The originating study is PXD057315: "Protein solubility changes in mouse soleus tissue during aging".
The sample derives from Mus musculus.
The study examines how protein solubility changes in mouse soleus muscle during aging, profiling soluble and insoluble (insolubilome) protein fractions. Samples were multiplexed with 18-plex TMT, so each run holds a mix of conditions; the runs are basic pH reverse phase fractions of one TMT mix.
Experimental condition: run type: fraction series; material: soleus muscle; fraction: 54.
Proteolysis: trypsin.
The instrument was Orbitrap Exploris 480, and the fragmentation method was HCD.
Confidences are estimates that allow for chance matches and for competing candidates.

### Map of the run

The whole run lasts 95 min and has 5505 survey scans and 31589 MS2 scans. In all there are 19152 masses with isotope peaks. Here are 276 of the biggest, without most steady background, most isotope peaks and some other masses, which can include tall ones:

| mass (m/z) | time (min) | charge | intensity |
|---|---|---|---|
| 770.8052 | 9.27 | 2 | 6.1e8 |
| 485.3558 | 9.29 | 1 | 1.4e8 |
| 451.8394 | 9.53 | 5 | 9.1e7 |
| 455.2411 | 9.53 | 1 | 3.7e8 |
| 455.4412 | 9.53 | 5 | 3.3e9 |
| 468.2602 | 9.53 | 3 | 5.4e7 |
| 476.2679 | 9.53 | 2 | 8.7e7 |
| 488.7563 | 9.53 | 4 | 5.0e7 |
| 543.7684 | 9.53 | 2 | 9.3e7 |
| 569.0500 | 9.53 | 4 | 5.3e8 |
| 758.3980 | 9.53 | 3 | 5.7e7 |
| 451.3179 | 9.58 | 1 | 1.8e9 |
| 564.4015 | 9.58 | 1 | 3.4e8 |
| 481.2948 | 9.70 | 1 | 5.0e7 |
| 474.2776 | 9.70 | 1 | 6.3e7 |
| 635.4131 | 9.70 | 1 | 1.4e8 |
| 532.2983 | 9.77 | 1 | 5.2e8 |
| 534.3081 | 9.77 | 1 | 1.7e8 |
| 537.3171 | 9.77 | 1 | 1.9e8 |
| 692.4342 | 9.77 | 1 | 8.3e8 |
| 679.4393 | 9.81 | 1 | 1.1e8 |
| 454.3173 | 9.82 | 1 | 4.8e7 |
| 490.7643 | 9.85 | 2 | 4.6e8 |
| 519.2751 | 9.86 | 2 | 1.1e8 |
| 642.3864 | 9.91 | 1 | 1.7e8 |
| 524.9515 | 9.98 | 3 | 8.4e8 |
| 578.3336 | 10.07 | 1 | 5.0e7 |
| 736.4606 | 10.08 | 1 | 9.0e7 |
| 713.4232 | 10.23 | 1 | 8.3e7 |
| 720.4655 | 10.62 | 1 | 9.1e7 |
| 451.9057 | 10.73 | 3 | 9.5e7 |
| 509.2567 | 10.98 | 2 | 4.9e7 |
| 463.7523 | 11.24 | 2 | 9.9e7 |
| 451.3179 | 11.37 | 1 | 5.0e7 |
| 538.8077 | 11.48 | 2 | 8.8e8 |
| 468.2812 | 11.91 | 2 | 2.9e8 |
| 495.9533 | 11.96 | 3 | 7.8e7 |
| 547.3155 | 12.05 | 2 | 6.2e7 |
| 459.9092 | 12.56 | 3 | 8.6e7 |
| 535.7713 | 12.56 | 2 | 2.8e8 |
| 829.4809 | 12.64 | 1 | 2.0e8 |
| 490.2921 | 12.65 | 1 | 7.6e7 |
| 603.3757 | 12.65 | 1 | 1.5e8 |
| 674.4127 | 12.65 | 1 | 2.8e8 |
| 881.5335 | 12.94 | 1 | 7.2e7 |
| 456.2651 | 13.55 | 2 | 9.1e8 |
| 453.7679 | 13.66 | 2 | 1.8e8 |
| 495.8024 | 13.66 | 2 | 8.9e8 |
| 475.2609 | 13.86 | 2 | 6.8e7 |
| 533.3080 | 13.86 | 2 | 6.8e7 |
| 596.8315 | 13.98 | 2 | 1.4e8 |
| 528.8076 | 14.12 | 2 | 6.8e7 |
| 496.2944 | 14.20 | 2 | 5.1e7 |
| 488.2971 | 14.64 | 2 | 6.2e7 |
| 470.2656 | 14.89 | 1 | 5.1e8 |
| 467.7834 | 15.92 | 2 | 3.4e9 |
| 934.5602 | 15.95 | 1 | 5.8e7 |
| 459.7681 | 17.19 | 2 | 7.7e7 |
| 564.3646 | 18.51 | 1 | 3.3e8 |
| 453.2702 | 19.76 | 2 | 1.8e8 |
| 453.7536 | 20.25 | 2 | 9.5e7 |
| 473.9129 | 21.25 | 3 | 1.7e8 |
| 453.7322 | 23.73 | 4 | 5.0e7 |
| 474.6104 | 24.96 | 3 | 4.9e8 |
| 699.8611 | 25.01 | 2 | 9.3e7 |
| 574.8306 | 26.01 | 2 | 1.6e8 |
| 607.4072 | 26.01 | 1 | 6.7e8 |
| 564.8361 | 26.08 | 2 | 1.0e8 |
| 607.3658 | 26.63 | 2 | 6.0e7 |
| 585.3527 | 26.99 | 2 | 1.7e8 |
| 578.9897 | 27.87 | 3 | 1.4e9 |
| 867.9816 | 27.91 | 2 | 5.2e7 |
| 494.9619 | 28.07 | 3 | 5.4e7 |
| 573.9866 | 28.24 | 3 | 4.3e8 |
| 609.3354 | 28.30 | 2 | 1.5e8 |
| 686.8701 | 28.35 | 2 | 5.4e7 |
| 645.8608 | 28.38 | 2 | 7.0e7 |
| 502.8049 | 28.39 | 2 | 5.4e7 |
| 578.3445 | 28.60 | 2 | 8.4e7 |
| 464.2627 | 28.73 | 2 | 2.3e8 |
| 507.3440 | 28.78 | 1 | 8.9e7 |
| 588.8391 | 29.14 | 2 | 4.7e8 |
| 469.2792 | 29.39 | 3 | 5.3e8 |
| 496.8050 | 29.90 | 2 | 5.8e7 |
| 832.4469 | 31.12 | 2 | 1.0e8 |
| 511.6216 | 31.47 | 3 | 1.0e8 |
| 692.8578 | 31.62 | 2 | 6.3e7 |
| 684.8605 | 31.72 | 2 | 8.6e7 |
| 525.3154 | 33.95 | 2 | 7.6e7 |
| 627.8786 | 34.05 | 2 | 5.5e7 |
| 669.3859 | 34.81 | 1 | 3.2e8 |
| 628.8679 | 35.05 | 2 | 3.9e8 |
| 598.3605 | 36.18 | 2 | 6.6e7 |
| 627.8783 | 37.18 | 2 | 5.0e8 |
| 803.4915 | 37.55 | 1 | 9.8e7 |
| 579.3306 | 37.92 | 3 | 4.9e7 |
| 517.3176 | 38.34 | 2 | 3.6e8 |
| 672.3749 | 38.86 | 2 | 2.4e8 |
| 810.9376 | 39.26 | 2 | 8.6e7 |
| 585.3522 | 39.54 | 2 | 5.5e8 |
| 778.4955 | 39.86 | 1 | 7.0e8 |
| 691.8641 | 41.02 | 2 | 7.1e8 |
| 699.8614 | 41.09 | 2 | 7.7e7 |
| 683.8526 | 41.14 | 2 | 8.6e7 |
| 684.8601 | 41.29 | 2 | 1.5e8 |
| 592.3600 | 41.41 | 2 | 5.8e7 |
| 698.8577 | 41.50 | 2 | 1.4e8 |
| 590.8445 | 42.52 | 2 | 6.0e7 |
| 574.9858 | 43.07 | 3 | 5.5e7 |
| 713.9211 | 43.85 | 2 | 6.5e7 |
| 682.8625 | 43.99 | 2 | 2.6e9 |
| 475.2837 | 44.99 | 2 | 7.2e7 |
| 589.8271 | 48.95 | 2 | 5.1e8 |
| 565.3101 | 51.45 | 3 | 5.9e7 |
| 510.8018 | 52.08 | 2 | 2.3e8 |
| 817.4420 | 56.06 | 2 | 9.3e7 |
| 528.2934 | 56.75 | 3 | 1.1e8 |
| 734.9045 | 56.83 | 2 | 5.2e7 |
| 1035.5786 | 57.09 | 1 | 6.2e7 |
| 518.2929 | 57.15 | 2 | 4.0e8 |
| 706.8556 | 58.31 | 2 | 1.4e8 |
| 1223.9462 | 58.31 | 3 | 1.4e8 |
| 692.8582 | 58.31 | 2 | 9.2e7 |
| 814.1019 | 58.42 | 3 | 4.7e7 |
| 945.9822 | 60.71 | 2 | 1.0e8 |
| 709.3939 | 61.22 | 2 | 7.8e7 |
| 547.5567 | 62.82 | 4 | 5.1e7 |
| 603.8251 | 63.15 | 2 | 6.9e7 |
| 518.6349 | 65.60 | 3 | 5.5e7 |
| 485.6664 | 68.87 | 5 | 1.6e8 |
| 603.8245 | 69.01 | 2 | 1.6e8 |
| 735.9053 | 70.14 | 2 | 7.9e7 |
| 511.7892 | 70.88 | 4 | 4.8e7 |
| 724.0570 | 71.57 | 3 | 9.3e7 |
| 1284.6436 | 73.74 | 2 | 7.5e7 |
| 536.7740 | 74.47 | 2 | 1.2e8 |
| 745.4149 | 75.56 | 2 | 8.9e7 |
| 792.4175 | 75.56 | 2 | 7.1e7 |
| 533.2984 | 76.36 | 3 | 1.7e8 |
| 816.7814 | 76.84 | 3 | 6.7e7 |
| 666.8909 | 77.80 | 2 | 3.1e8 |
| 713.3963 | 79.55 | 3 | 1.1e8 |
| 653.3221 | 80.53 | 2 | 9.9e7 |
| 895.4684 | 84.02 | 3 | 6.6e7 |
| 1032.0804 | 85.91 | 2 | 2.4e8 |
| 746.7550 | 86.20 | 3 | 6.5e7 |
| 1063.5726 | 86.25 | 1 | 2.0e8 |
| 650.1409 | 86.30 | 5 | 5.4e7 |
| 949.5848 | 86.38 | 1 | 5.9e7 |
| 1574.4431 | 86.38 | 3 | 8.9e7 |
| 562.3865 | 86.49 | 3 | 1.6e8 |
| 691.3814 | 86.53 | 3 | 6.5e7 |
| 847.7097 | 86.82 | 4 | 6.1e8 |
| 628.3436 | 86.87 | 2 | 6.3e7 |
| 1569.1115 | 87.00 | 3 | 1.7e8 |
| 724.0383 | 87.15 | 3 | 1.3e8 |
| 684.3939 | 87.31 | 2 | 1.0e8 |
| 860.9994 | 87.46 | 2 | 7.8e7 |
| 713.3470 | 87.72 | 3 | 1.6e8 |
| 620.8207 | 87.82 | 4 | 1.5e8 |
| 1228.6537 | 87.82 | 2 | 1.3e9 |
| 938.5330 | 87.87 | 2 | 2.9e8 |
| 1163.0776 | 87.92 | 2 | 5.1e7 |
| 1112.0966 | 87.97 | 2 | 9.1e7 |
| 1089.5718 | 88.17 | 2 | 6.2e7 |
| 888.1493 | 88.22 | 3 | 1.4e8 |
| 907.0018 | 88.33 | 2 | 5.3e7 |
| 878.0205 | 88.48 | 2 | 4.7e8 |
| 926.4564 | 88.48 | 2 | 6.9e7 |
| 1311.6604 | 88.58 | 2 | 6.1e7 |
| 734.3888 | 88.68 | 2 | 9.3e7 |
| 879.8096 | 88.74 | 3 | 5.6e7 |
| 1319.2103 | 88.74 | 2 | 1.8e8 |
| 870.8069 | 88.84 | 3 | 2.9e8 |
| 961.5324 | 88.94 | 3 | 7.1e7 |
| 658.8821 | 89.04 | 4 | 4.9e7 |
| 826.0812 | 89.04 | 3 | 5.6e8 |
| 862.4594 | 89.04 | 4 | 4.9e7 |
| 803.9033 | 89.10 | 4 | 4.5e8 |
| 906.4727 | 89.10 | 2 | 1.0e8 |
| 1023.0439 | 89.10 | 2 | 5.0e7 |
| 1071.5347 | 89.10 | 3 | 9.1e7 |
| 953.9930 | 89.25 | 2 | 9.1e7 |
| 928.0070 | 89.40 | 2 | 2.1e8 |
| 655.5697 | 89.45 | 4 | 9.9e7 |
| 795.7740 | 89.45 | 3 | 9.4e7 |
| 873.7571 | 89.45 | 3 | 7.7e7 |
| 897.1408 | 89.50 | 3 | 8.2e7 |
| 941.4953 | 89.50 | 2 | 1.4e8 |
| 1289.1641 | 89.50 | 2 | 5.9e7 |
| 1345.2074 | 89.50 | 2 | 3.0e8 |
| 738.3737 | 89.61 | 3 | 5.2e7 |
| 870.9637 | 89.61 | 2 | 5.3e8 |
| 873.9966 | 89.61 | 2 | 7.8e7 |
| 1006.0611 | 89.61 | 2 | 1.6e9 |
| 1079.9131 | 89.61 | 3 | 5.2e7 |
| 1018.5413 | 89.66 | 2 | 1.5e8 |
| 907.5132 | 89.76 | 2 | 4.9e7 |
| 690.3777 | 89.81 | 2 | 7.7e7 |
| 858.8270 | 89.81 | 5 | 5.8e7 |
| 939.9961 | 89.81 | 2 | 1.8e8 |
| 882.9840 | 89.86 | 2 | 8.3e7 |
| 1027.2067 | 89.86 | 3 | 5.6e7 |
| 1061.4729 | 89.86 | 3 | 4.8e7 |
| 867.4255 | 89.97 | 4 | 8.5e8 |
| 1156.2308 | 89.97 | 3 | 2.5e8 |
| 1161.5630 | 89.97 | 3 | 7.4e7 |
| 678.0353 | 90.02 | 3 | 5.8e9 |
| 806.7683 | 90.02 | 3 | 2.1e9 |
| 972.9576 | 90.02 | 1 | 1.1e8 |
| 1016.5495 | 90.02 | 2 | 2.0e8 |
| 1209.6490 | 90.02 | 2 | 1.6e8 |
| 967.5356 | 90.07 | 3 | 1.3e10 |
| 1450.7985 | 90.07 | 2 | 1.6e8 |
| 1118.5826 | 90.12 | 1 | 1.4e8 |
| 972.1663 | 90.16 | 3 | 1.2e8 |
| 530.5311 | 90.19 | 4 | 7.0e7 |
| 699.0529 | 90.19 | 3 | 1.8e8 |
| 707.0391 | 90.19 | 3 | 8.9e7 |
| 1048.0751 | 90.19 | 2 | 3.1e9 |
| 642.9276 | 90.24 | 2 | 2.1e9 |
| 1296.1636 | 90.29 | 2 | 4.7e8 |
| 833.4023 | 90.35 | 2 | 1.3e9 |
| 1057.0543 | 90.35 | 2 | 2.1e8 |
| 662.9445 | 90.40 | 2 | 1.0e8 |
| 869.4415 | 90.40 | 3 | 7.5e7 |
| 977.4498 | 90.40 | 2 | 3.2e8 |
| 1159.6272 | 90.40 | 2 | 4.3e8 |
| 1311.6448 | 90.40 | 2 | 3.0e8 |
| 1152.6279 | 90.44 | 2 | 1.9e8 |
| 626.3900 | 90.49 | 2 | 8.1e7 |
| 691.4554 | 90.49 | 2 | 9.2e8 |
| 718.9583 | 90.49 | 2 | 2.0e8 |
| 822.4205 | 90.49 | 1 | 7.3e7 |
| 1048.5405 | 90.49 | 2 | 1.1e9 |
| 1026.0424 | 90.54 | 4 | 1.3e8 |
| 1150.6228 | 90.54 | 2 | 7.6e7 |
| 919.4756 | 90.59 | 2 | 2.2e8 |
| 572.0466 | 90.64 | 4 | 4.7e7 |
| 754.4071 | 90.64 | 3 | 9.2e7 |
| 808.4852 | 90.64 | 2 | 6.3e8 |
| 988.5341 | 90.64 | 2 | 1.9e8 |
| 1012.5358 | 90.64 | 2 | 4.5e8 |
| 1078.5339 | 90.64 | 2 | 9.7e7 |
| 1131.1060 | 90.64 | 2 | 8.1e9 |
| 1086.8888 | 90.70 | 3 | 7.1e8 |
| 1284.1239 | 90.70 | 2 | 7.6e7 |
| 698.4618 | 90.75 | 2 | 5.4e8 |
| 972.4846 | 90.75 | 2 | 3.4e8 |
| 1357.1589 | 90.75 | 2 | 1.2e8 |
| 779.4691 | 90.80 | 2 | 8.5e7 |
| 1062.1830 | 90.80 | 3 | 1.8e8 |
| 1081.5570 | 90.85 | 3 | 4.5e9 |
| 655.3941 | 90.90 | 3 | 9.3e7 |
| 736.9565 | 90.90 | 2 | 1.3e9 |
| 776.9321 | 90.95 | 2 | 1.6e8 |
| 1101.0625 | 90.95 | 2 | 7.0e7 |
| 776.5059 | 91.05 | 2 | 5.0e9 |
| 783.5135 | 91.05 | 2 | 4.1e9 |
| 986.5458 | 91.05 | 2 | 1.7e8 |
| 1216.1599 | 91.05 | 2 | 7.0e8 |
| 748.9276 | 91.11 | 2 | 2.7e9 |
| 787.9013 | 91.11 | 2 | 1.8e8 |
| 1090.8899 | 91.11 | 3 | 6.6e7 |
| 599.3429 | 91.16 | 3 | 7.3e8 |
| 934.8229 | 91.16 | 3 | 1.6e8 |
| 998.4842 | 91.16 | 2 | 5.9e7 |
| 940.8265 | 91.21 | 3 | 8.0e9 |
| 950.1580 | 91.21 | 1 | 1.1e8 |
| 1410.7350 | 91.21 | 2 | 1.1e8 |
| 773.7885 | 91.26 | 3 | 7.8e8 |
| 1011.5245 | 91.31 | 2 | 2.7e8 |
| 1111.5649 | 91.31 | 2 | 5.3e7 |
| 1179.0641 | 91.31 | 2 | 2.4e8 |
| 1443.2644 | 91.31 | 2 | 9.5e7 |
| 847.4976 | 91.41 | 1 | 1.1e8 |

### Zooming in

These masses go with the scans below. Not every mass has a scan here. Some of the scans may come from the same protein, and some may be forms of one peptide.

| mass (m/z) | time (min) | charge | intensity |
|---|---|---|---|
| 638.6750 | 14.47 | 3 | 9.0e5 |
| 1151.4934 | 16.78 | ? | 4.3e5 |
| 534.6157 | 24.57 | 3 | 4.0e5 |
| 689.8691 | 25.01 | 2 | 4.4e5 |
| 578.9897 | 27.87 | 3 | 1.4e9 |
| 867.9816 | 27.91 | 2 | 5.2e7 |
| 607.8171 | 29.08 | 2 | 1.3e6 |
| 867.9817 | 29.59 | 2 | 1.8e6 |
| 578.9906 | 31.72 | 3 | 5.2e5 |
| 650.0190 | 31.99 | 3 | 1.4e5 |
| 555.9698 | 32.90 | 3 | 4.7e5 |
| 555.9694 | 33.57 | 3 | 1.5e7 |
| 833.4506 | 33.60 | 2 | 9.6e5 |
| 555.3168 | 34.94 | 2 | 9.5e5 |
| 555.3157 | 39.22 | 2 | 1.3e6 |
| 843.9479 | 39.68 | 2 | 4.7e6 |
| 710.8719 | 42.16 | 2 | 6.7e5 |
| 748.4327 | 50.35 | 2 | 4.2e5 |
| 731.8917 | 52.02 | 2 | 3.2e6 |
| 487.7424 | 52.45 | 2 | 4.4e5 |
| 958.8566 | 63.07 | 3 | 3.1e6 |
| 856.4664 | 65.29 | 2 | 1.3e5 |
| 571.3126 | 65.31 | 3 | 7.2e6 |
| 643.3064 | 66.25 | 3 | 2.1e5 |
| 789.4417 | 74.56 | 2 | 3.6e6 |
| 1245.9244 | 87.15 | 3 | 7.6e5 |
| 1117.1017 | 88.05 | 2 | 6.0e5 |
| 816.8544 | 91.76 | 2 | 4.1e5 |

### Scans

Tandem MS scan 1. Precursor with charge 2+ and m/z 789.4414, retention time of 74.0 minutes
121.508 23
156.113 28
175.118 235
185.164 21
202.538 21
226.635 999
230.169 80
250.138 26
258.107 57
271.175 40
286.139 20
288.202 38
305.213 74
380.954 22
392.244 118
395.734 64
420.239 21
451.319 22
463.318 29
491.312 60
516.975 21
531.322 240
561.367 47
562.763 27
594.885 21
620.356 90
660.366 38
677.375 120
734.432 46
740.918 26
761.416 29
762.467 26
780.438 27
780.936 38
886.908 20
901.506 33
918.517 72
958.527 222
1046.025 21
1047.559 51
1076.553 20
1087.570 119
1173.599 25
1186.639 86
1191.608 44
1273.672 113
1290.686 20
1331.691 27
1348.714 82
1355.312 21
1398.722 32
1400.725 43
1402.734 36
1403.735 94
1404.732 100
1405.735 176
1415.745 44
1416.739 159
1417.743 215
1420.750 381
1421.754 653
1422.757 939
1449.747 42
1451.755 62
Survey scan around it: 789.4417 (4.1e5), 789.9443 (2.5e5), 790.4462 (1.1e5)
Rank 1: [+304.2071]-SVEGLQEGSVLR
Probability correct: 99%
Protein: Clustered mitochondria protein homolog (Cluh, Q5SW19)
Fragment matches: y1 (175.118), y2-17 (271.175), int. VEG (286.139), y2 (288.202), tag ion (305.213), b1 (392.244), a2 (463.318), b2 (491.312), y5 (531.322), b3 (620.356), y6 (660.366), b4 (677.375), parent-18^2+ (780.438), parent-18^2+ isotope (780.936), y8 (901.506), b6 (918.517), y9 (958.527), b7 (1047.559), y10 (1087.570), b9-18 (1173.599), y11 (1186.639), b9 (1191.608), b10 (1290.686)

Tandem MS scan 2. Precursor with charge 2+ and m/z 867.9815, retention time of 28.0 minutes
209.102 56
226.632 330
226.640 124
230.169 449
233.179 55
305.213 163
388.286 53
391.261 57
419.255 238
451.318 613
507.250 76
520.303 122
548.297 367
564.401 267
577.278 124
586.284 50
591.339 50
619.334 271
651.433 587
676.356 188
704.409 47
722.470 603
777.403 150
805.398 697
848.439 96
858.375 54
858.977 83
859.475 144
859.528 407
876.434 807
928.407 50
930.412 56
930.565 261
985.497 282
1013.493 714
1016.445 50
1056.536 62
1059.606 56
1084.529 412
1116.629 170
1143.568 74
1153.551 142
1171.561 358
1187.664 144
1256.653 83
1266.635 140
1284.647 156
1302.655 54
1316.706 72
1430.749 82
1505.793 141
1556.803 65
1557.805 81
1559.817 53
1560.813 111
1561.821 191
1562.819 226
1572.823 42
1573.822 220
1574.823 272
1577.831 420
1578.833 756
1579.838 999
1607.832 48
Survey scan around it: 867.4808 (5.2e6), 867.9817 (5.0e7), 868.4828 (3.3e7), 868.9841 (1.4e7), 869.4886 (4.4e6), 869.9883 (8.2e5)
Rank 1: [+304.2071]-NEAGEAHASIK[+304.2071]
Probability correct: 99%
Protein: Myosin-binding protein C, slow-type (Mybpc1, A0A571BEN1)
Fragment matches: int. AH (209.102), tag ion (305.213), a1 (391.261), b1 (419.255), y1 (451.318), b7^2+ (507.250), a2 (520.303), b2 (548.297), y2 (564.401), b9-18^2+ (577.278), b9^2+ (586.284), a3 (591.339), b3 (619.334), y3 (651.433), b4 (676.356), y4 (722.470), a5 (777.403), b5 (805.398), a6 (848.439), parent-18^2+ (858.977), parent-17^2+ (859.475), y5 (859.528), b6 (876.434), y6 (930.565), a7 (985.497), b7 (1013.493), a8 (1056.536), y7 (1059.606), b8 (1084.529), y8 (1116.629), a9 (1143.568), b9-18 (1153.551), b9 (1171.561), y9 (1187.664), a10 (1256.653), b10-18 (1266.635), b10 (1284.647), y10 (1316.706)

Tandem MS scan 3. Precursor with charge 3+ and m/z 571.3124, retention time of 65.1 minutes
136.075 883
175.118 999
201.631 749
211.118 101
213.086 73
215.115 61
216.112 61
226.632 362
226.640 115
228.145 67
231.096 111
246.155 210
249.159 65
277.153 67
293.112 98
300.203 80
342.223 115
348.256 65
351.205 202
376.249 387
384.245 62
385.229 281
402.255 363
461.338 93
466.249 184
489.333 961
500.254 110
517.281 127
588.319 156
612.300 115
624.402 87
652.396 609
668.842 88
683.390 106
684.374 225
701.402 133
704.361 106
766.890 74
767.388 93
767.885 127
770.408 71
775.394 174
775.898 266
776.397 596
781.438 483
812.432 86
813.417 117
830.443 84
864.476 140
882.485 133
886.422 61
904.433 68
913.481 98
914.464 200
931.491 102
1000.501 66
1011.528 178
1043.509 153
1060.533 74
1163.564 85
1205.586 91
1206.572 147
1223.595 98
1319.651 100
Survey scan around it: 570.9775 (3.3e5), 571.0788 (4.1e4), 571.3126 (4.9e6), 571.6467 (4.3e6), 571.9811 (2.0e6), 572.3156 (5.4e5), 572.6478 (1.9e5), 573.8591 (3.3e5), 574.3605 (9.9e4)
Rank 1: [+304.2071]-ALYETELADARR
Probability correct: 99%
Protein: Lamin-B1 (Lmnb1, P14733)
Fragment matches: immonium Y (136.075), y1 (175.118), y3^2+ (201.631), int. ET-18 (213.086), int. AR (228.145), int. ET (231.096), int. LY-28 (249.159), int. LY (277.153), int. YE (293.112), a1 (348.256), y6^2+ (351.205), b1 (376.249), y3-18 (384.245), y3-17 (385.229), y3 (402.255), a2 (461.338), y8^2+ (466.249), b2 (489.333), y4-17 (500.254), y4 (517.281), y5 (588.319), y10^2+ (612.300), a3 (624.402), b3 (652.396), y11^2+ (668.842), y6-18 (683.390), y6-17 (684.374), y6 (701.402), b4 (781.438), y7-18 (812.432), y7-17 (813.417), y7 (830.443), b5-18 (864.476), b5 (882.485), y8-18 (913.481), y8-17 (914.464), y8 (931.491), b6 (1011.528), y9-17 (1043.509), y9 (1060.533), y10-18 (1205.586), y10-17 (1206.572), y10 (1223.595), y11-17 (1319.651)

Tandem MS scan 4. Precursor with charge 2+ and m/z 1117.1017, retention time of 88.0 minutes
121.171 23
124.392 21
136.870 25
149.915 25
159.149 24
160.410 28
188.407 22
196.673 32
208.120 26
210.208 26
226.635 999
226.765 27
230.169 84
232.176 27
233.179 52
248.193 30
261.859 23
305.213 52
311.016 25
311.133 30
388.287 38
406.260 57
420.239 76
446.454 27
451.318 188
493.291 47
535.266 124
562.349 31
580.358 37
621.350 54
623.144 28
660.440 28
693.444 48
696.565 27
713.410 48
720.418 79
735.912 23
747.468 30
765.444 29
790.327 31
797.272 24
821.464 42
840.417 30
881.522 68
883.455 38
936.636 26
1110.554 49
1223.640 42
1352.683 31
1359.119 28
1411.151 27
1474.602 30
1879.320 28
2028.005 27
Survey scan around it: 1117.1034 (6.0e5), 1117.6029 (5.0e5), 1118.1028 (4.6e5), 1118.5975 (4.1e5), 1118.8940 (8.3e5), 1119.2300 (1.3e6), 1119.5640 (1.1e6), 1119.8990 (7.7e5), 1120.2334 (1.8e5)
Rank 1: [+304.2071]-TSQVTSSDLESTLEK[+304.2071]
Probability correct: 99%
Protein: Leucine-rich PPR motif-containing protein, mitochondrial (Lrpprc, Q6PB66)
Fragment matches: tag ion (305.213), b1 (406.260), y1 (451.318), b2 (493.291), y2-18 (562.349), y2 (580.358), b3 (621.350), y3 (693.444), b4 (720.418), b5 (821.464), y5 (881.522), b8 (1110.554), b9 (1223.640), b10 (1352.683)

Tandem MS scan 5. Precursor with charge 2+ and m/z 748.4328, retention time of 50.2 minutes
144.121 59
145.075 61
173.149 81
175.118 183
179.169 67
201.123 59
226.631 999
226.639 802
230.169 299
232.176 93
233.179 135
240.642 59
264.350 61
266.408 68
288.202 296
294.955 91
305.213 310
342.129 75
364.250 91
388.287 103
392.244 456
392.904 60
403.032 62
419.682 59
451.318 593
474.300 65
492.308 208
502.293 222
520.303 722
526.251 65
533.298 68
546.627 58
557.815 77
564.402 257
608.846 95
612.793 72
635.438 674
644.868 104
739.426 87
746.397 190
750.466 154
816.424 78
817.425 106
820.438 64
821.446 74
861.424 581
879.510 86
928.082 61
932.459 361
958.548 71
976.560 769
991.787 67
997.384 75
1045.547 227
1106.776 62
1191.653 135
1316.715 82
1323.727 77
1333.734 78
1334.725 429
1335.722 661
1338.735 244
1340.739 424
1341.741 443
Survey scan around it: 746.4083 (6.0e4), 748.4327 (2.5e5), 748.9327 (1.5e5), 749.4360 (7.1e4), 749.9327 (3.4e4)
Rank 1: [+304.2071]-SQPEDALK[+304.2071]
Probability correct: 99%
Protein: Sickle tail protein (Skt, A2AQ25)
Fragment matches: tag ion (305.213), int. PED (342.129), a1 (364.250), b1 (392.244), y1 (451.318), a2 (492.308), b2-18 (502.293), b2 (520.303), int. PEDAL (526.251), y2 (564.402), y3 (635.438), parent-18^2+ (739.426), b4 (746.397), y4 (750.466), b5 (861.424), y5 (879.510), b6 (932.459), y6-18 (958.548), y6 (976.560), b7 (1045.547)

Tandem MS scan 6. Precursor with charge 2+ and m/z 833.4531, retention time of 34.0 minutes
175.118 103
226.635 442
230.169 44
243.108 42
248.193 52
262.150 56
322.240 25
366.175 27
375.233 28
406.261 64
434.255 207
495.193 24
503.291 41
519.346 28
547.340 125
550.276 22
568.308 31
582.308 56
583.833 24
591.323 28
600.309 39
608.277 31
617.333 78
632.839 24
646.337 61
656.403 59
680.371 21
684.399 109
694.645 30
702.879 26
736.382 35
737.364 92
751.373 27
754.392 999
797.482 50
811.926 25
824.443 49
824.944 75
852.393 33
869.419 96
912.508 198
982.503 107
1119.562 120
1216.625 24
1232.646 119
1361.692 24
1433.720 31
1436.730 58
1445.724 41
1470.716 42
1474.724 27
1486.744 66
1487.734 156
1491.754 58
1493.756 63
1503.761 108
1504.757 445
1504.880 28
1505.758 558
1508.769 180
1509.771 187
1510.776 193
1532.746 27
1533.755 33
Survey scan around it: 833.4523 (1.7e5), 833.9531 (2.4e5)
Rank 1: [+304.2071]-ELHLDHNQISR
Probability correct: 99%
Protein: Fibromodulin (Fmod, P50608)
Fragment matches: y1 (175.118), int. NQ (243.108), y2 (262.150), int. HLD (366.175), y3 (375.233), a1 (406.261), b1 (434.255), int. DHNQ (495.193), y4 (503.291), a2 (519.346), b2 (547.340), b7^2+ (582.308), y5-17 (600.309), y5 (617.333), b8^2+ (646.337), a3 (656.403), b3 (684.399), b9^2+ (702.879), y6-18 (736.382), y6-17 (737.364), y6 (754.392), b4 (797.482), parent-18^2+ (824.443), parent-17^2+ (824.944), y7-17 (852.393), y7 (869.419), b5 (912.508), y8 (982.503), y9 (1119.562), y10 (1232.646)

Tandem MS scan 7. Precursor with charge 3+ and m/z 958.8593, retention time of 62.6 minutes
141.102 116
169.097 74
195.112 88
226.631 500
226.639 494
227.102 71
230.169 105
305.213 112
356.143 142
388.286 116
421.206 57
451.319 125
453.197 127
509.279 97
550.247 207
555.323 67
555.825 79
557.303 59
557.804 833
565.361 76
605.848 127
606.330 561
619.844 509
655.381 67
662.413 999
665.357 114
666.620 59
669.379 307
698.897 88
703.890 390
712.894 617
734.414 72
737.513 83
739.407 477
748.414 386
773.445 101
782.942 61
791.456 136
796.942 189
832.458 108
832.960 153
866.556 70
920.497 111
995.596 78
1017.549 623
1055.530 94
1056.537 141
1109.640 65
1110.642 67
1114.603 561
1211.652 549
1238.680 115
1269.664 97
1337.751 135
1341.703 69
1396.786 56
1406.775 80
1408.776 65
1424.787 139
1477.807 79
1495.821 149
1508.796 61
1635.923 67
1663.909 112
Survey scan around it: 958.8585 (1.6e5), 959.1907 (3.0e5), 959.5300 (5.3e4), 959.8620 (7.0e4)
Rank 1: [+304.2071]-K[+304.2071]EENEVSAPAPPPEEPNK[+304.2071]
Probability correct: 99%
Protein: a variant or close relative of Myosin-binding protein C, slow-type (Mybpc1, A0A571BEN1)
Fragment matches: int. AP-28 (141.102), int. AP (169.097), int. PP (195.112), int. PE (227.102), tag ion (305.213), int. PEE (356.143), int. PPPE (421.206), y1 (451.319), int. PPEE (453.197), y6^2+ (509.279), int. PPPEE (550.247), b4^2+ (555.323), b4^2+ isotope (555.825), y7^2+ (557.804), y2 (565.361), y8^2+ (606.330), b5^2+ (619.844), y3 (662.413), b6^2+ (669.379), b7-18^2+ (703.890), b7^2+ (712.894), b1 (737.513), b8-18^2+ (739.407), b8^2+ (748.414), y4-18 (773.445), y4 (791.456), b9^2+ (796.942), b10^2+ (832.458), b10^2+ isotope (832.960), b2 (866.556), y5 (920.497), b3 (995.596), y6 (1017.549), b4 (1109.640), b4 isotope (1110.642), y7 (1114.603), y8 (1211.652), b5 (1238.680), b6 (1337.751), a7 (1396.786), b7-18 (1406.775), b7 (1424.787), b8-18 (1477.807), b8 (1495.821), a10 (1635.923), b10 (1663.909)

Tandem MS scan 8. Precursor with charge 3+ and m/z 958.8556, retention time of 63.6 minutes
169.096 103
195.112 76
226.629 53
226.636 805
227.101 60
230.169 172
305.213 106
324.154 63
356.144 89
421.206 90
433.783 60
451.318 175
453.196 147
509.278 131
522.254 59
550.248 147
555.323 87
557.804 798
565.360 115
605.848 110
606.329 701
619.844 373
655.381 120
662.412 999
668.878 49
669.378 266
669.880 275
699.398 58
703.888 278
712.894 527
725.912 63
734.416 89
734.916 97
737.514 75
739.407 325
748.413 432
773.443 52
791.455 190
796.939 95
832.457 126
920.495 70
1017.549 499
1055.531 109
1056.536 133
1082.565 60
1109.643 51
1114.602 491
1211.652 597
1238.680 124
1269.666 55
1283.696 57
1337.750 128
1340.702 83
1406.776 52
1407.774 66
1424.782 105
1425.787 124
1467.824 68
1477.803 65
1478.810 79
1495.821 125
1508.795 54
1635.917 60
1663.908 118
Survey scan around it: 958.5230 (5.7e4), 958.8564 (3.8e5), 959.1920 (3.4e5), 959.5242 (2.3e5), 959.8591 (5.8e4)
The same precursor as scan 7. The peaks in common include that scan's y4, y5, y6, y6^2+, y7, y7^2+, y8 and y8^2+.
Rank 1: [+304.2071]-K[+304.2071]EENEVSAPAPPPEEPNK[+304.2071]
Probability correct: 99%
Protein: a variant or close relative of Myosin-binding protein C, slow-type (Mybpc1, A0A571BEN1)
Fragment matches: int. AP (169.096), int. PP (195.112), int. PE (227.101), tag ion (305.213), int. PPE (324.154), int. PEE (356.144), int. PPPE (421.206), b2^2+ (433.783), y1 (451.318), int. PPEE (453.196), y6^2+ (509.278), int. PPPEE (550.248), b4^2+ (555.323), y7^2+ (557.804), y2 (565.360), y8^2+ (606.329), b5^2+ (619.844), y3 (662.412), b6^2+ (669.378), b6^2+ isotope (669.880), b7-18^2+ (703.888), b7^2+ (712.894), b1 (737.514), b8-18^2+ (739.407), b8^2+ (748.413), y4-18 (773.443), y4 (791.455), b9^2+ (796.939), b10^2+ (832.457), y5 (920.495), y6 (1017.549), b4 (1109.643), y7 (1114.602), y8 (1211.652), b5 (1238.680), b6 (1337.750), b7-18 (1406.776), b7-18 isotope (1407.774), b7 (1424.782), b7 isotope (1425.787), a8 (1467.824), b8-18 (1477.803), b8-18 isotope (1478.810), b8 (1495.821), a10 (1635.917), b10 (1663.908)

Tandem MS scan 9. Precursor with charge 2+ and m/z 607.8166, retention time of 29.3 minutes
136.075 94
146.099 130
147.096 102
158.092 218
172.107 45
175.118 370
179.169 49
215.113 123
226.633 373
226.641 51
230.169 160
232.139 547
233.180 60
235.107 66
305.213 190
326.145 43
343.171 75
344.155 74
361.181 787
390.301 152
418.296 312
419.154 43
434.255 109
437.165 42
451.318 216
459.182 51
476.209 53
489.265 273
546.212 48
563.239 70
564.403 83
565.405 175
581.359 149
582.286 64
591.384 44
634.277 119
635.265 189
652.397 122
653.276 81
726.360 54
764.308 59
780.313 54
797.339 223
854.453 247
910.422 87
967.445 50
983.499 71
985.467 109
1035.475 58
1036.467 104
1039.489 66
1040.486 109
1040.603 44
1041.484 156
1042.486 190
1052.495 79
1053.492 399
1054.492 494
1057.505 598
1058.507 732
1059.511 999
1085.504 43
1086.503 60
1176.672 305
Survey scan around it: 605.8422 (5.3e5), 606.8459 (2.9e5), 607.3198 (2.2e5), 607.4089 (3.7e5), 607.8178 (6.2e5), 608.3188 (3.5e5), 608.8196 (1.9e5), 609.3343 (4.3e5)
Rank 1: [+304.2071]-IYASDEGR
Probability correct: 99%
Protein: Inositol hexakisphosphate and diphosphoinositol-pentakisphosphate kinase 1 (Ppip5k1, A2ARP1) (or a close relative)
Fragment matches: immonium Y (136.075), y1-17 (158.092), y1 (175.118), y2-17 (215.113), y2 (232.139), tag ion (305.213), y3-18 (343.171), y3-17 (344.155), y3 (361.181), a1 (390.301), b1 (418.296), int. YASD (437.165), y4-17 (459.182), y4 (476.209), y5-17 (546.212), y5 (563.239), b2 (581.359), y6 (634.277), b3 (652.397), y7-17 (780.313), y7 (797.339), b5 (854.453), b6 (983.499)

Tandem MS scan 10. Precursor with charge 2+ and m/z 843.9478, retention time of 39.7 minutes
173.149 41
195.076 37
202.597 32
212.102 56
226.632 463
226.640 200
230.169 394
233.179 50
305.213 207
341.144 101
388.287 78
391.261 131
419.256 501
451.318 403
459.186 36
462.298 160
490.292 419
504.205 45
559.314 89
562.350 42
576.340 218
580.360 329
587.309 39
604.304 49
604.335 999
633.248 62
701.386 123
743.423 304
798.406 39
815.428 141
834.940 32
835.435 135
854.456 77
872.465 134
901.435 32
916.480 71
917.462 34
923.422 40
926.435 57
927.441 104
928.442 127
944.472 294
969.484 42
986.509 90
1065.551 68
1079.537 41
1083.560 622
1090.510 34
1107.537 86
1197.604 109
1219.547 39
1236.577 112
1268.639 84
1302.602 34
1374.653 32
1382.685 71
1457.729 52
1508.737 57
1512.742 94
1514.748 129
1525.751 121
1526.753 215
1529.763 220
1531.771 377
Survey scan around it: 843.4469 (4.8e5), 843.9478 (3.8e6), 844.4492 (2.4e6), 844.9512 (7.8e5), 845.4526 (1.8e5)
Rank 1: [+304.2071]-NANPNEYEK[+304.2071]
Probability correct: 99%
Protein: Myosin-binding protein C, slow-type (Mybpc1, A0A571BEN1)
Fragment matches: int. NP (212.102), tag ion (305.213), int. PNE (341.144), a1 (391.261), b1 (419.256), y1 (451.318), a2 (462.298), b2 (490.292), int. PNEY (504.205), y2-18 (562.350), a3 (576.340), y2 (580.360), b3-17 (587.309), b3 (604.335), int. PNEYE (633.248), b4 (701.386), y3 (743.423), b5-17 (798.406), b5 (815.428), parent-18^2+ (834.940), parent-17^2+ (835.435), y4-18 (854.456), y4 (872.465), a6 (916.480), b6-17 (927.441), b6 (944.472), y5-17 (969.484), y5 (986.509), y6-18 (1065.551), a7 (1079.537), y6 (1083.560), b7-17 (1090.510), b7 (1107.537), y7 (1197.604), b8-17 (1219.547), b8 (1236.577), y8 (1268.639)

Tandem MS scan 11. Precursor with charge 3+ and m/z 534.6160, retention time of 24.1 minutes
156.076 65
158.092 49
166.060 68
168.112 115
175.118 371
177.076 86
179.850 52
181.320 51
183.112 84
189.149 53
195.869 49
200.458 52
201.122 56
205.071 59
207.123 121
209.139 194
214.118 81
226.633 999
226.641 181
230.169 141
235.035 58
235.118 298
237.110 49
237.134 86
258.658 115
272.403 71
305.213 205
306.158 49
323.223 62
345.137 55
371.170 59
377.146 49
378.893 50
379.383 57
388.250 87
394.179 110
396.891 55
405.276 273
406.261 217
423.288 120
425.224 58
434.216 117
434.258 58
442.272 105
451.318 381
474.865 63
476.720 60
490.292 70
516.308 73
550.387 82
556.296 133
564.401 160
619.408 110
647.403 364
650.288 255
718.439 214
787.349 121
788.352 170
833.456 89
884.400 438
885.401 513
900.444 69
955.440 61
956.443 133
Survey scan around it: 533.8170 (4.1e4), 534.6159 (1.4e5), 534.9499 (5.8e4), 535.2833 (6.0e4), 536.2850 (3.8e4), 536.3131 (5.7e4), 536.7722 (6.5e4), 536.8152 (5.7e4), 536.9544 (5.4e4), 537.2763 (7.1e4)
Rank 1: [+304.2071]-TQLAPHSEQMR
Probability correct: 99%
Protein: Apolipoprotein A-I (Apoa1, Q00623)
Fragment matches: y1-17 (158.092), y1 (175.118), tag ion (305.213), y2 (306.158), int. SEQ (345.137), y6^2+ (394.179), b1 (406.261), y3 (434.216), b2-18 (516.308), a3 (619.408), b3 (647.403), y5 (650.288), b4 (718.439), y6 (787.349), y7 (884.400), y8 (955.440)

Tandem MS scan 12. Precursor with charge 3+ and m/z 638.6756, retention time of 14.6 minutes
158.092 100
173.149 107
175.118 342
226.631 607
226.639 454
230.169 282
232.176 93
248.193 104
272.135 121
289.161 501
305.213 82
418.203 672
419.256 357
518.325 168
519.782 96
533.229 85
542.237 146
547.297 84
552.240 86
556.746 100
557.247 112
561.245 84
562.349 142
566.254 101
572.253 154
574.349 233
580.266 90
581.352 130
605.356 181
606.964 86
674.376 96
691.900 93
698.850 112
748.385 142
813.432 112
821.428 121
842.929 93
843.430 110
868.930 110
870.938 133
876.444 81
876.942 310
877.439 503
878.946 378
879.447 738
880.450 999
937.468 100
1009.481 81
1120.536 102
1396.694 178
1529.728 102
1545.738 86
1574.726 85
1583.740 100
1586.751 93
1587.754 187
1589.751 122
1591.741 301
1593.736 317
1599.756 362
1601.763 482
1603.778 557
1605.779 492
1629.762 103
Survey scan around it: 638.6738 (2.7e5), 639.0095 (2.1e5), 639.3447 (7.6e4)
Rank 1: [+304.2071]-NVSSEQK[+304.2071]DENR
Probability correct: 99%
Protein: MAP/microtubule affinity-regulating kinase 3 (Mark3, Q03141)
Fragment matches: y1-17 (158.092), y1 (175.118), y2-17 (272.135), y2 (289.161), tag ion (305.213), y3 (418.203), b1 (419.256), b2 (518.325), y4 (533.229), y6^2+ (547.297), b3 (605.356), b4-18 (674.376), y9^2+ (698.850), y10^2+ (748.385), b9^2+ (813.432), b5 (821.428), y9 (1396.694)

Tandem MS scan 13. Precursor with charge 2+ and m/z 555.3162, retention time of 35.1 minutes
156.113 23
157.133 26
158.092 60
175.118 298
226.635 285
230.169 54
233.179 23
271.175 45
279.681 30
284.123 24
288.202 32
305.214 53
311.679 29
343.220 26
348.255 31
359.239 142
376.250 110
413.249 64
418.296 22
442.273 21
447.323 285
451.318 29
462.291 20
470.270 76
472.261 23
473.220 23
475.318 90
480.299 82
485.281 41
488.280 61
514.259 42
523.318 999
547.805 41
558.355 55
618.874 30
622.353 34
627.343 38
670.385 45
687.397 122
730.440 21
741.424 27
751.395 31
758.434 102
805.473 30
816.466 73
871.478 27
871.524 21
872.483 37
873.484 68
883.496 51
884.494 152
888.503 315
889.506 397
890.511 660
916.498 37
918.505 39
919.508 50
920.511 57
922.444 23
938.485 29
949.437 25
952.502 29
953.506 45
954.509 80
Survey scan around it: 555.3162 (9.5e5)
Rank 1: [+304.2071]-AVM[+15.9949]EALR
Probability correct: 99%
Protein: Leucine-rich PPR motif-containing protein, mitochondrial (Lrpprc, Q6PB66)
Fragment matches: y1-17 (158.092), y1 (175.118), y2-17 (271.175), y2 (288.202), tag ion (305.214), a1 (348.255), y3 (359.239), b1 (376.250), a2 (447.323), y4-18 (470.270), b2 (475.318), y4 (488.280), parent-64^2+ (523.318), b3-64 (558.355), b3 (622.353), y6-64 (670.385), b4-64 (687.397), b4 (751.395), b5-64 (758.434)

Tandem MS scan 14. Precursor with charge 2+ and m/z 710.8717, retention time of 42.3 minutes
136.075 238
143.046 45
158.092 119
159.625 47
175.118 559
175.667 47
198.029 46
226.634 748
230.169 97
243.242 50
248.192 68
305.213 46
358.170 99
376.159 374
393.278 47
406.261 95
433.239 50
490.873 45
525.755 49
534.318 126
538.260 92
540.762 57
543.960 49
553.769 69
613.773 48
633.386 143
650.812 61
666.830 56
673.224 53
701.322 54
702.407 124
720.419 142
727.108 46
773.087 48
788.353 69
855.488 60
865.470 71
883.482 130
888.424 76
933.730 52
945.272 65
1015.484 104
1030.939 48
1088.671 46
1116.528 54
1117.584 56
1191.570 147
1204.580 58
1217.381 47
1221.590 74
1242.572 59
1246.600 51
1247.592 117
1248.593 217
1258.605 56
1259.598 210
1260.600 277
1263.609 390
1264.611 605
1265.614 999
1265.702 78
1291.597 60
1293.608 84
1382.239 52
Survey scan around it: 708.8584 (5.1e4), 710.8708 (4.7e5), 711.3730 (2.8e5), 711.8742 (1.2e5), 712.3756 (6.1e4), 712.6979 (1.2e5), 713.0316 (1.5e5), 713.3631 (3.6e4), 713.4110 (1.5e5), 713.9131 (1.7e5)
Rank 1: [+304.2071]-TQVSYYAER
Probability correct: 99%
Protein: Inositol polyphosphate-4-phosphatase type I A (Inpp4a, Q9EPW0)
Fragment matches: immonium Y (136.075), y1-17 (158.092), y1 (175.118), tag ion (305.213), y3-17 (358.170), b1 (406.261), b2 (534.318), y4 (538.260), b3 (633.386), y5 (701.322), b4-18 (702.407), b4 (720.419), y6 (788.353), a5 (855.488), b5-18 (865.470), b5 (883.482), y8 (1015.484), b7 (1117.584)

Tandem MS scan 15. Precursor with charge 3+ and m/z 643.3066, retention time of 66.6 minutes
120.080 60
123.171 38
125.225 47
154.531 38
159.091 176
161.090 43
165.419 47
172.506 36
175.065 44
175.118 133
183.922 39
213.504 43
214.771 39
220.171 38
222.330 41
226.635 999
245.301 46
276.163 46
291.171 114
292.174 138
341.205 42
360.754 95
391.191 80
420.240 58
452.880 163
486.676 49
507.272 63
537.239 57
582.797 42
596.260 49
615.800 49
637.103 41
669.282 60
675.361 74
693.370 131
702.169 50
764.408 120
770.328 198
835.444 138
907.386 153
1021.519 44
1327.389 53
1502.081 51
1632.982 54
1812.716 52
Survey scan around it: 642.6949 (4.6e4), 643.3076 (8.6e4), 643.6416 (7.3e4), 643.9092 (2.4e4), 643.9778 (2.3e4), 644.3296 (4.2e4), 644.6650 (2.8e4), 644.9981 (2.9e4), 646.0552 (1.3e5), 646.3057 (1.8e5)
Rank 1: [+304.2071]-DSVSAAWHTYDTDR
Probability correct: 99%
Protein: Reticulocalbin-3 (Rcn3, Q8BH97)
Fragment matches: immonium W (159.091), y1 (175.118), y3 (391.191), b1 (420.240), b2 (507.272), y5 (669.282), b4-18 (675.361), b4 (693.370), b5 (764.408), y6 (770.328), b6 (835.444), y7 (907.386), b7 (1021.519)

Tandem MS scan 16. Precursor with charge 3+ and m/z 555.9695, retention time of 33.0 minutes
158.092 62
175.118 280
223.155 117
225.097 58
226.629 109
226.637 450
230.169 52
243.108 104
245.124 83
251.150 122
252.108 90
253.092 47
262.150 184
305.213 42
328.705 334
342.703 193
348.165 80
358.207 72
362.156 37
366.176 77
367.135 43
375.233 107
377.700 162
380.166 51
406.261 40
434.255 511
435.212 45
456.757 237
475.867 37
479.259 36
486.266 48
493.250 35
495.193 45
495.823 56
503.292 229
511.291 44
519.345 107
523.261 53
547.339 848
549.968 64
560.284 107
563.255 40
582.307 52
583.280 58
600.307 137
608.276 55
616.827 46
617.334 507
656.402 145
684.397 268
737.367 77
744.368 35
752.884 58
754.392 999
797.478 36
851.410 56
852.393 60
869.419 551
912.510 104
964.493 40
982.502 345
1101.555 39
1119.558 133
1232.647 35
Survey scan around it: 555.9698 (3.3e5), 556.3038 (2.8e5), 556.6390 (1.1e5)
The same neutral mass as scan 6, at another charge. Shared peaks include that scan's y3, y4, y5, y6, y7, y8, y9 and y10.
Rank 1: [+304.2071]-ELHLDHNQISR
Probability correct: 99%
Protein: Fibromodulin (Fmod, P50608)
Fragment matches: y1-17 (158.092), y1 (175.118), int. LH-28 (223.155), int. DH-28 (225.097), int. NQ (243.108), y2-17 (245.124), int. LH (251.150), int. HN (252.108), int. DH (253.092), y2 (262.150), tag ion (305.213), b3^2+ (342.703), y3-17 (358.207), int. HLD (366.176), int. DHN (367.135), y3 (375.233), y6^2+ (377.700), int. HNQ (380.166), a1 (406.261), b1 (434.255), y7^2+ (435.212), b5^2+ (456.757), int. LHLD (479.259), y4-17 (486.266), int. HNQI (493.250), int. DHNQ (495.193), y4 (503.292), a2 (519.345), b2 (547.339), parent-18^3+ (549.968), y9^2+ (560.284), b7^2+ (582.307), y5-17 (600.307), y10^2+ (616.827), y5 (617.334), a3 (656.402), b3 (684.397), y6-17 (737.367), y6 (754.392), b4 (797.478), y7-18 (851.410), y7-17 (852.393), y7 (869.419), b5 (912.510), y8-18 (964.493), y8 (982.502), y9-18 (1101.555), y9 (1119.558), y10 (1232.647)

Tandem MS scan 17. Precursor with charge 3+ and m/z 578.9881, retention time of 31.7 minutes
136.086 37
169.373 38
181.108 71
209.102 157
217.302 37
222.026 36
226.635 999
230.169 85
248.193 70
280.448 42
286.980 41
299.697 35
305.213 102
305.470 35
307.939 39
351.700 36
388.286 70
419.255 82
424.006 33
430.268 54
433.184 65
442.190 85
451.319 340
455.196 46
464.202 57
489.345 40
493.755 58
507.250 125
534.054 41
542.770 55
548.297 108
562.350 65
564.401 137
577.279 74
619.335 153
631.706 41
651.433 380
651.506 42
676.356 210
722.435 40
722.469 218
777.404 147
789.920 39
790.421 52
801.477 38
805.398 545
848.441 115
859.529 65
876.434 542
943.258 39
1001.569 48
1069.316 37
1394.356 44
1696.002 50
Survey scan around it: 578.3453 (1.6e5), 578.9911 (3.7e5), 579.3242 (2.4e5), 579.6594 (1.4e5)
Same neutral mass as scan 2, at another charge, but 4 min later. The peaks in common include scan 2's b5, b6, b7^2+, y1, y2, y3, y4 and y5.
Rank 1: [+304.2071]-NEAGEAHASIK[+304.2071]
Probability correct: 99%
Protein: Myosin-binding protein C, slow-type (Mybpc1, A0A571BEN1)
Fragment matches: int. AH-28 (181.108), int. AH (209.102), tag ion (305.213), b1 (419.255), y5^2+ (430.268), y1 (451.319), b7^2+ (507.250), b8^2+ (542.770), b2 (548.297), y2 (564.401), b9-18^2+ (577.279), b3 (619.335), y3 (651.433), b4 (676.356), y4 (722.469), a5 (777.404), b5 (805.398), a6 (848.441), y5 (859.529), b6 (876.434)

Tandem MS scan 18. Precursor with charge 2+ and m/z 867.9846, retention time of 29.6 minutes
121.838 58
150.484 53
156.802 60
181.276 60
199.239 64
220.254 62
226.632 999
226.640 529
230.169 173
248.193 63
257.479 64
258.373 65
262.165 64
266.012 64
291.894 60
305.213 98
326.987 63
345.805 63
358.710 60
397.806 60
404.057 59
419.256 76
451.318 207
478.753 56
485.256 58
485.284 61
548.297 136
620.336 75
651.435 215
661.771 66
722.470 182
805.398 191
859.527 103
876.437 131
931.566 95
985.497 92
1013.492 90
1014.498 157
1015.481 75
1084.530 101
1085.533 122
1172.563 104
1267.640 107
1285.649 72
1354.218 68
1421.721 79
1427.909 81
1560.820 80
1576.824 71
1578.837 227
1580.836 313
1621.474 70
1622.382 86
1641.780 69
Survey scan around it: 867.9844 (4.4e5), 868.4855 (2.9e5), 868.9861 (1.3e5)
Same precursor as scan 2, but 2 min later. Recurring here: scan 2's b5, b6, b7, b8, y1, y3, y4 and y5.
Rank 1: [+304.2071]-NEAGEAHASIK[+304.2071]
Probability correct: 99%
Protein: Myosin-binding protein C, slow-type (Mybpc1, A0A571BEN1)
Fragment matches: tag ion (305.213), b1 (419.256), y1 (451.318), b2 (548.297), y3 (651.435), y4 (722.470), b5 (805.398), y5 (859.527), b6 (876.437), a7 (985.497), b7 (1013.492), b8 (1084.530), b8 isotope (1085.533)

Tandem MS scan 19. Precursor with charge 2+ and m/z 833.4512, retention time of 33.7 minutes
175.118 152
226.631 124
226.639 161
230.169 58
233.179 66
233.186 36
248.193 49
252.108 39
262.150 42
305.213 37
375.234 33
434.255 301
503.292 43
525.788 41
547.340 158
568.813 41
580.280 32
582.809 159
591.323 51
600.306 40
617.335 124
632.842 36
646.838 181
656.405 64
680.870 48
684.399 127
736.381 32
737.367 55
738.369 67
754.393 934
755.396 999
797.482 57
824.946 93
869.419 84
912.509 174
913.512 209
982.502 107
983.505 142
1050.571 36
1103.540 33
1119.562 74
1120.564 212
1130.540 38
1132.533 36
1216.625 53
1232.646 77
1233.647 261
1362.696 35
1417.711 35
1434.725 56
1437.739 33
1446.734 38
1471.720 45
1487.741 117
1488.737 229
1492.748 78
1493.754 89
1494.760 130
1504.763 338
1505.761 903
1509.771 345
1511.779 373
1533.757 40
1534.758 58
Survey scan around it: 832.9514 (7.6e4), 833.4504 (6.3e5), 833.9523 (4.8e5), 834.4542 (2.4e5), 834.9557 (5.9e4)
The same neutral mass as scan 16, in a different charge state. Recurring here: scan 16's y3, y4, y5, y6, y7, y8, y9 and y10.
Rank 1: [+304.2071]-ELHLDHNQISR
Probability correct: 99%
Protein: Fibromodulin (Fmod, P50608)
Fragment matches: y1 (175.118), y2 (262.150), tag ion (305.213), y3 (375.234), b1 (434.255), y4 (503.292), b2 (547.340), y5-17 (600.306), y5 (617.335), a3 (656.405), b3 (684.399), y6-18 (736.381), y6-17 (737.367), y6 (754.393), b4 (797.482), y7 (869.419), b5 (912.509), y8 (982.502), y9 (1119.562), y10 (1232.646)

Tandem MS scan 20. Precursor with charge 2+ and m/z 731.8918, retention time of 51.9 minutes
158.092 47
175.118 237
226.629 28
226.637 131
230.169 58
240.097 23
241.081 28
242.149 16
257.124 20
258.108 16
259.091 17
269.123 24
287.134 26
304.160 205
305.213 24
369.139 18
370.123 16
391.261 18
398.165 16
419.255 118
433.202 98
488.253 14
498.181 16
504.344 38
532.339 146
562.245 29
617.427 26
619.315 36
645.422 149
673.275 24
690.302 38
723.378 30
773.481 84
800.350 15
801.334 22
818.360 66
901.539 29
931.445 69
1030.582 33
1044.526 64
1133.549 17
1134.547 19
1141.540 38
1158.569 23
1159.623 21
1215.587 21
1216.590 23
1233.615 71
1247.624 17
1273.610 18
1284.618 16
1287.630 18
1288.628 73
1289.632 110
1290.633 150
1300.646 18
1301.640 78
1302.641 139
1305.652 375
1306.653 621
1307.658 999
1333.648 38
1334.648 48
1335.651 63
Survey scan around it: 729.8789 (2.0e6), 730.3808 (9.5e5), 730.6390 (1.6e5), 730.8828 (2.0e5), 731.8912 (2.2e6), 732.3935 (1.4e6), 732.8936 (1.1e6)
Rank 1: [+304.2071]-NLLQQEEER
Probability correct: 99%
Protein: Microtubule-associated protein (Map4, A0A0G2JFH2)
Fragment matches: y1-17 (158.092), y1 (175.118), y2-17 (287.134), y2 (304.160), tag ion (305.213), a1 (391.261), b1 (419.255), y3 (433.202), a2 (504.344), b2 (532.339), y4 (562.245), a3 (617.427), b3 (645.422), y5-17 (673.275), y5 (690.302), parent-17^2+ (723.378), b4 (773.481), y6-18 (800.350), y6-17 (801.334), y6 (818.360), b5 (901.539), y7 (931.445), b6 (1030.582), y8 (1044.526), b7 (1159.623)

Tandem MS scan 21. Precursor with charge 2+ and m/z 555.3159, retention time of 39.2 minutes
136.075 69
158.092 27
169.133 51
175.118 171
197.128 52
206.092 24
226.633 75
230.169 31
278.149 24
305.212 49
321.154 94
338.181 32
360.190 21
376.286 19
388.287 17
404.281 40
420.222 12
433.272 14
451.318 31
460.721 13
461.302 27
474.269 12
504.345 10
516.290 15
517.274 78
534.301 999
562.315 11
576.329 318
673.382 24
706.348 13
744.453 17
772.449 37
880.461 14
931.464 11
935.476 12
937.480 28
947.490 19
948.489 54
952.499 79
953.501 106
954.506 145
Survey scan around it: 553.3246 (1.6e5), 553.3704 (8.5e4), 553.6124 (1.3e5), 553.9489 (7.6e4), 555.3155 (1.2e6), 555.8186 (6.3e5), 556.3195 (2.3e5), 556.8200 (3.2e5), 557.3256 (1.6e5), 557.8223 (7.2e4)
Rank 1: [+304.2071]-VGDPVYR
Probability correct: 99%
Protein: Mitochondrial amidoxime reducing component 2 (Mtarc2, Q922Q1)
Fragment matches: immonium Y (136.075), y1-17 (158.092), int. PV-28 (169.133), y1 (175.118), int. PV (197.128), tag ion (305.212), y2-17 (321.154), y2 (338.181), int. PVY (360.190), a1 (376.286), b1 (404.281), y3-17 (420.222), b2 (461.302), y4-18 (516.290), y4-17 (517.274), y4 (534.301), b3 (576.329), b4 (673.382), y6 (706.348), a5 (744.453), b5 (772.449)

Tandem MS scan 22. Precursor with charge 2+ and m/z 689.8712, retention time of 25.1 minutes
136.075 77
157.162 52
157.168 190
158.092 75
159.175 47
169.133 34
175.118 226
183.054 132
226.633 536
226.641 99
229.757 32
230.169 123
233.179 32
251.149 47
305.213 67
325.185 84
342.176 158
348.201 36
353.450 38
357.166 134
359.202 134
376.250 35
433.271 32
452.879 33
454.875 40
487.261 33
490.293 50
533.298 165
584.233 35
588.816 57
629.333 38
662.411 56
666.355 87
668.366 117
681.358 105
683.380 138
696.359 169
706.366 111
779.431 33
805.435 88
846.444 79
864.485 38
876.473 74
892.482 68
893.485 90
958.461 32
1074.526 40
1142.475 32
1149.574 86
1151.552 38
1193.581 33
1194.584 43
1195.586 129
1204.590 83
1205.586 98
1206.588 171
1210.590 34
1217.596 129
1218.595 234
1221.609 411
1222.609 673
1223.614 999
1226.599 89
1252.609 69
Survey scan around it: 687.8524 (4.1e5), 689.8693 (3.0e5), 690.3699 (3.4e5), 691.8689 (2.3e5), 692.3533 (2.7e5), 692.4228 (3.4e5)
Rank 1: [+304.2071]-NNYPVQPSR
Probability correct: 95%
Protein: Microtubule-associated protein (Map4, A0A0G2JFH2)
Fragment matches: immonium Y (136.075), y1-17 (158.092), y1 (175.118), tag ion (305.213), int. PVQ (325.185), y3-17 (342.176), y3 (359.202), y4 (487.261), b2 (533.298), y6-17 (666.355), a3 (668.366), parent-17^2+ (681.358), y6 (683.380), b3 (696.359), y7 (846.444), a5 (864.485), b5 (892.482)

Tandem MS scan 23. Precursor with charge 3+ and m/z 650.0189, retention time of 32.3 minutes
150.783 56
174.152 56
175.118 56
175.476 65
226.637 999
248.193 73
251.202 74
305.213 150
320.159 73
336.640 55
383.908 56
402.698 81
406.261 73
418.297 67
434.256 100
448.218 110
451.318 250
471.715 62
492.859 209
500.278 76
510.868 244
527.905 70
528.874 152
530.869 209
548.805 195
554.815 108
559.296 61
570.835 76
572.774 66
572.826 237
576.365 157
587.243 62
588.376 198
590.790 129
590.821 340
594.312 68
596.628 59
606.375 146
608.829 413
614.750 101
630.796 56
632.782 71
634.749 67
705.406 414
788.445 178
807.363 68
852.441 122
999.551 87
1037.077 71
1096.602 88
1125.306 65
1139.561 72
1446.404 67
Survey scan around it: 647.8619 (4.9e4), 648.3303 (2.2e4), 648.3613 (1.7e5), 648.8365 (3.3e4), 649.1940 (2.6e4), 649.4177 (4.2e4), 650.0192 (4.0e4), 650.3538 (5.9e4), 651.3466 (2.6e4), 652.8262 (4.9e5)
Rank 1: [+304.2071]-TVAEM[+15.9949]PPAQDHK[+304.2071]
Probability correct: 99%
Protein: Trifunctional purine biosynthetic protein adenosine-3 (Gart, Q64737)
Fragment matches: tag ion (305.213), b1 (406.261), y1 (451.318), y6^2+ (500.278), y7^2+ (548.805), b3 (576.365), y2 (588.376), b4 (705.406), b5-64 (788.445), b5 (852.441), y6 (999.551), y7 (1096.602)

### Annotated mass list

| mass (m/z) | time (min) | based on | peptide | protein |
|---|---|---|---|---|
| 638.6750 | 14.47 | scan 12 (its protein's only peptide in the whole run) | [+304.2071]-NVSSEQK[+304.2071]DENR | Mark3 (rests on one peptide) |
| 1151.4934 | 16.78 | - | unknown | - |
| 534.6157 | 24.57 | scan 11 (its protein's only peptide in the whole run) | [+304.2071]-TQLAPHSEQMR | Apoa1 (rests on one peptide) |
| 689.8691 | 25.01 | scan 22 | [+304.2071]-NNYPVQPSR | Map4 |
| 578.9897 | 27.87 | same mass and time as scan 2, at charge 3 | [+304.2071]-NEAGEAHASIK[+304.2071] | Mybpc1 |
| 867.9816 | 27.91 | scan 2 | [+304.2071]-NEAGEAHASIK[+304.2071] | Mybpc1 |
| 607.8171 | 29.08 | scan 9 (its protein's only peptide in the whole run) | [+304.2071]-IYASDEGR | Ppip5k1 (or a close relative) (rests on one peptide) |
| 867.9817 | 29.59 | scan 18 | [+304.2071]-NEAGEAHASIK[+304.2071] | Mybpc1 |
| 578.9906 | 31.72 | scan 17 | [+304.2071]-NEAGEAHASIK[+304.2071] | Mybpc1 |
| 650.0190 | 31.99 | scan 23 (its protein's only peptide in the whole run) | [+304.2071]-TVAEM[+15.9949]PPAQDHK[+304.2071] | Gart (rests on one peptide) |
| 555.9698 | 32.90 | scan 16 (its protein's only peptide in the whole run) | [+304.2071]-ELHLDHNQISR | Fmod (rests on one peptide) |
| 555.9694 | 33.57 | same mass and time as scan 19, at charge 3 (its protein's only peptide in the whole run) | [+304.2071]-ELHLDHNQISR | Fmod (rests on one peptide) |
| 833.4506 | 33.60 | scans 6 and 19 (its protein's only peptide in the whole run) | [+304.2071]-ELHLDHNQISR | Fmod (rests on one peptide) |
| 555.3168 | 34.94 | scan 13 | [+304.2071]-AVM[+15.9949]EALR | Lrpprc |
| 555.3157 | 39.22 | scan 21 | [+304.2071]-VGDPVYR | Mtarc2 |
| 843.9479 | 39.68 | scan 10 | [+304.2071]-NANPNEYEK[+304.2071] | Mybpc1 |
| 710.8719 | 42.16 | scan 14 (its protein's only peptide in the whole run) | [+304.2071]-TQVSYYAER | Inpp4a (rests on one peptide) |
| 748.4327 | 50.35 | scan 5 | [+304.2071]-SQPEDALK[+304.2071] | Skt |
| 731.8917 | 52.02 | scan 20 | [+304.2071]-NLLQQEEER | Map4 |
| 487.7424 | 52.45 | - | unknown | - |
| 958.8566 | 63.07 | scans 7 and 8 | [+304.2071]-K[+304.2071]EENEVSAPAPPPEEPNK[+304.2071] | a variant or close relative of Mybpc1 |
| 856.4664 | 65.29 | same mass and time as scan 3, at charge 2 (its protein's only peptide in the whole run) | [+304.2071]-ALYETELADARR | Lmnb1 (rests on one peptide) |
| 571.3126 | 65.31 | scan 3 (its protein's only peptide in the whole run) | [+304.2071]-ALYETELADARR | Lmnb1 (rests on one peptide) |
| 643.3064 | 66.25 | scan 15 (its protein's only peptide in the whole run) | [+304.2071]-DSVSAAWHTYDTDR | Rcn3 (rests on one peptide) |
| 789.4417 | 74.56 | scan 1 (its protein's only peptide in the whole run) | [+304.2071]-SVEGLQEGSVLR | Cluh (rests on one peptide) |
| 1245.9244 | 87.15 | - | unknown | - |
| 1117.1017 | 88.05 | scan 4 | [+304.2071]-TSQVTSSDLESTLEK[+304.2071] | Lrpprc |
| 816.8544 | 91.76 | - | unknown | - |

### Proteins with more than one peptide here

- Scans 2, 7, 8, 10, 17 and 18: 3 peptides of Myosin-binding protein C, slow-type (Mybpc1, A0A571BEN1) or of its close relatives.
- Scans 4 and 13: 2 peptides of Leucine-rich PPR motif-containing protein, mitochondrial (Lrpprc, Q6PB66). These scans cover residues 424-430 and 655-669 of its 1392 residues.
- Scans 20 and 22: 2 peptides of Microtubule-associated protein (Map4, A0A0G2JFH2). These scans cover residues 240-248 and 553-561 of its 1441 residues.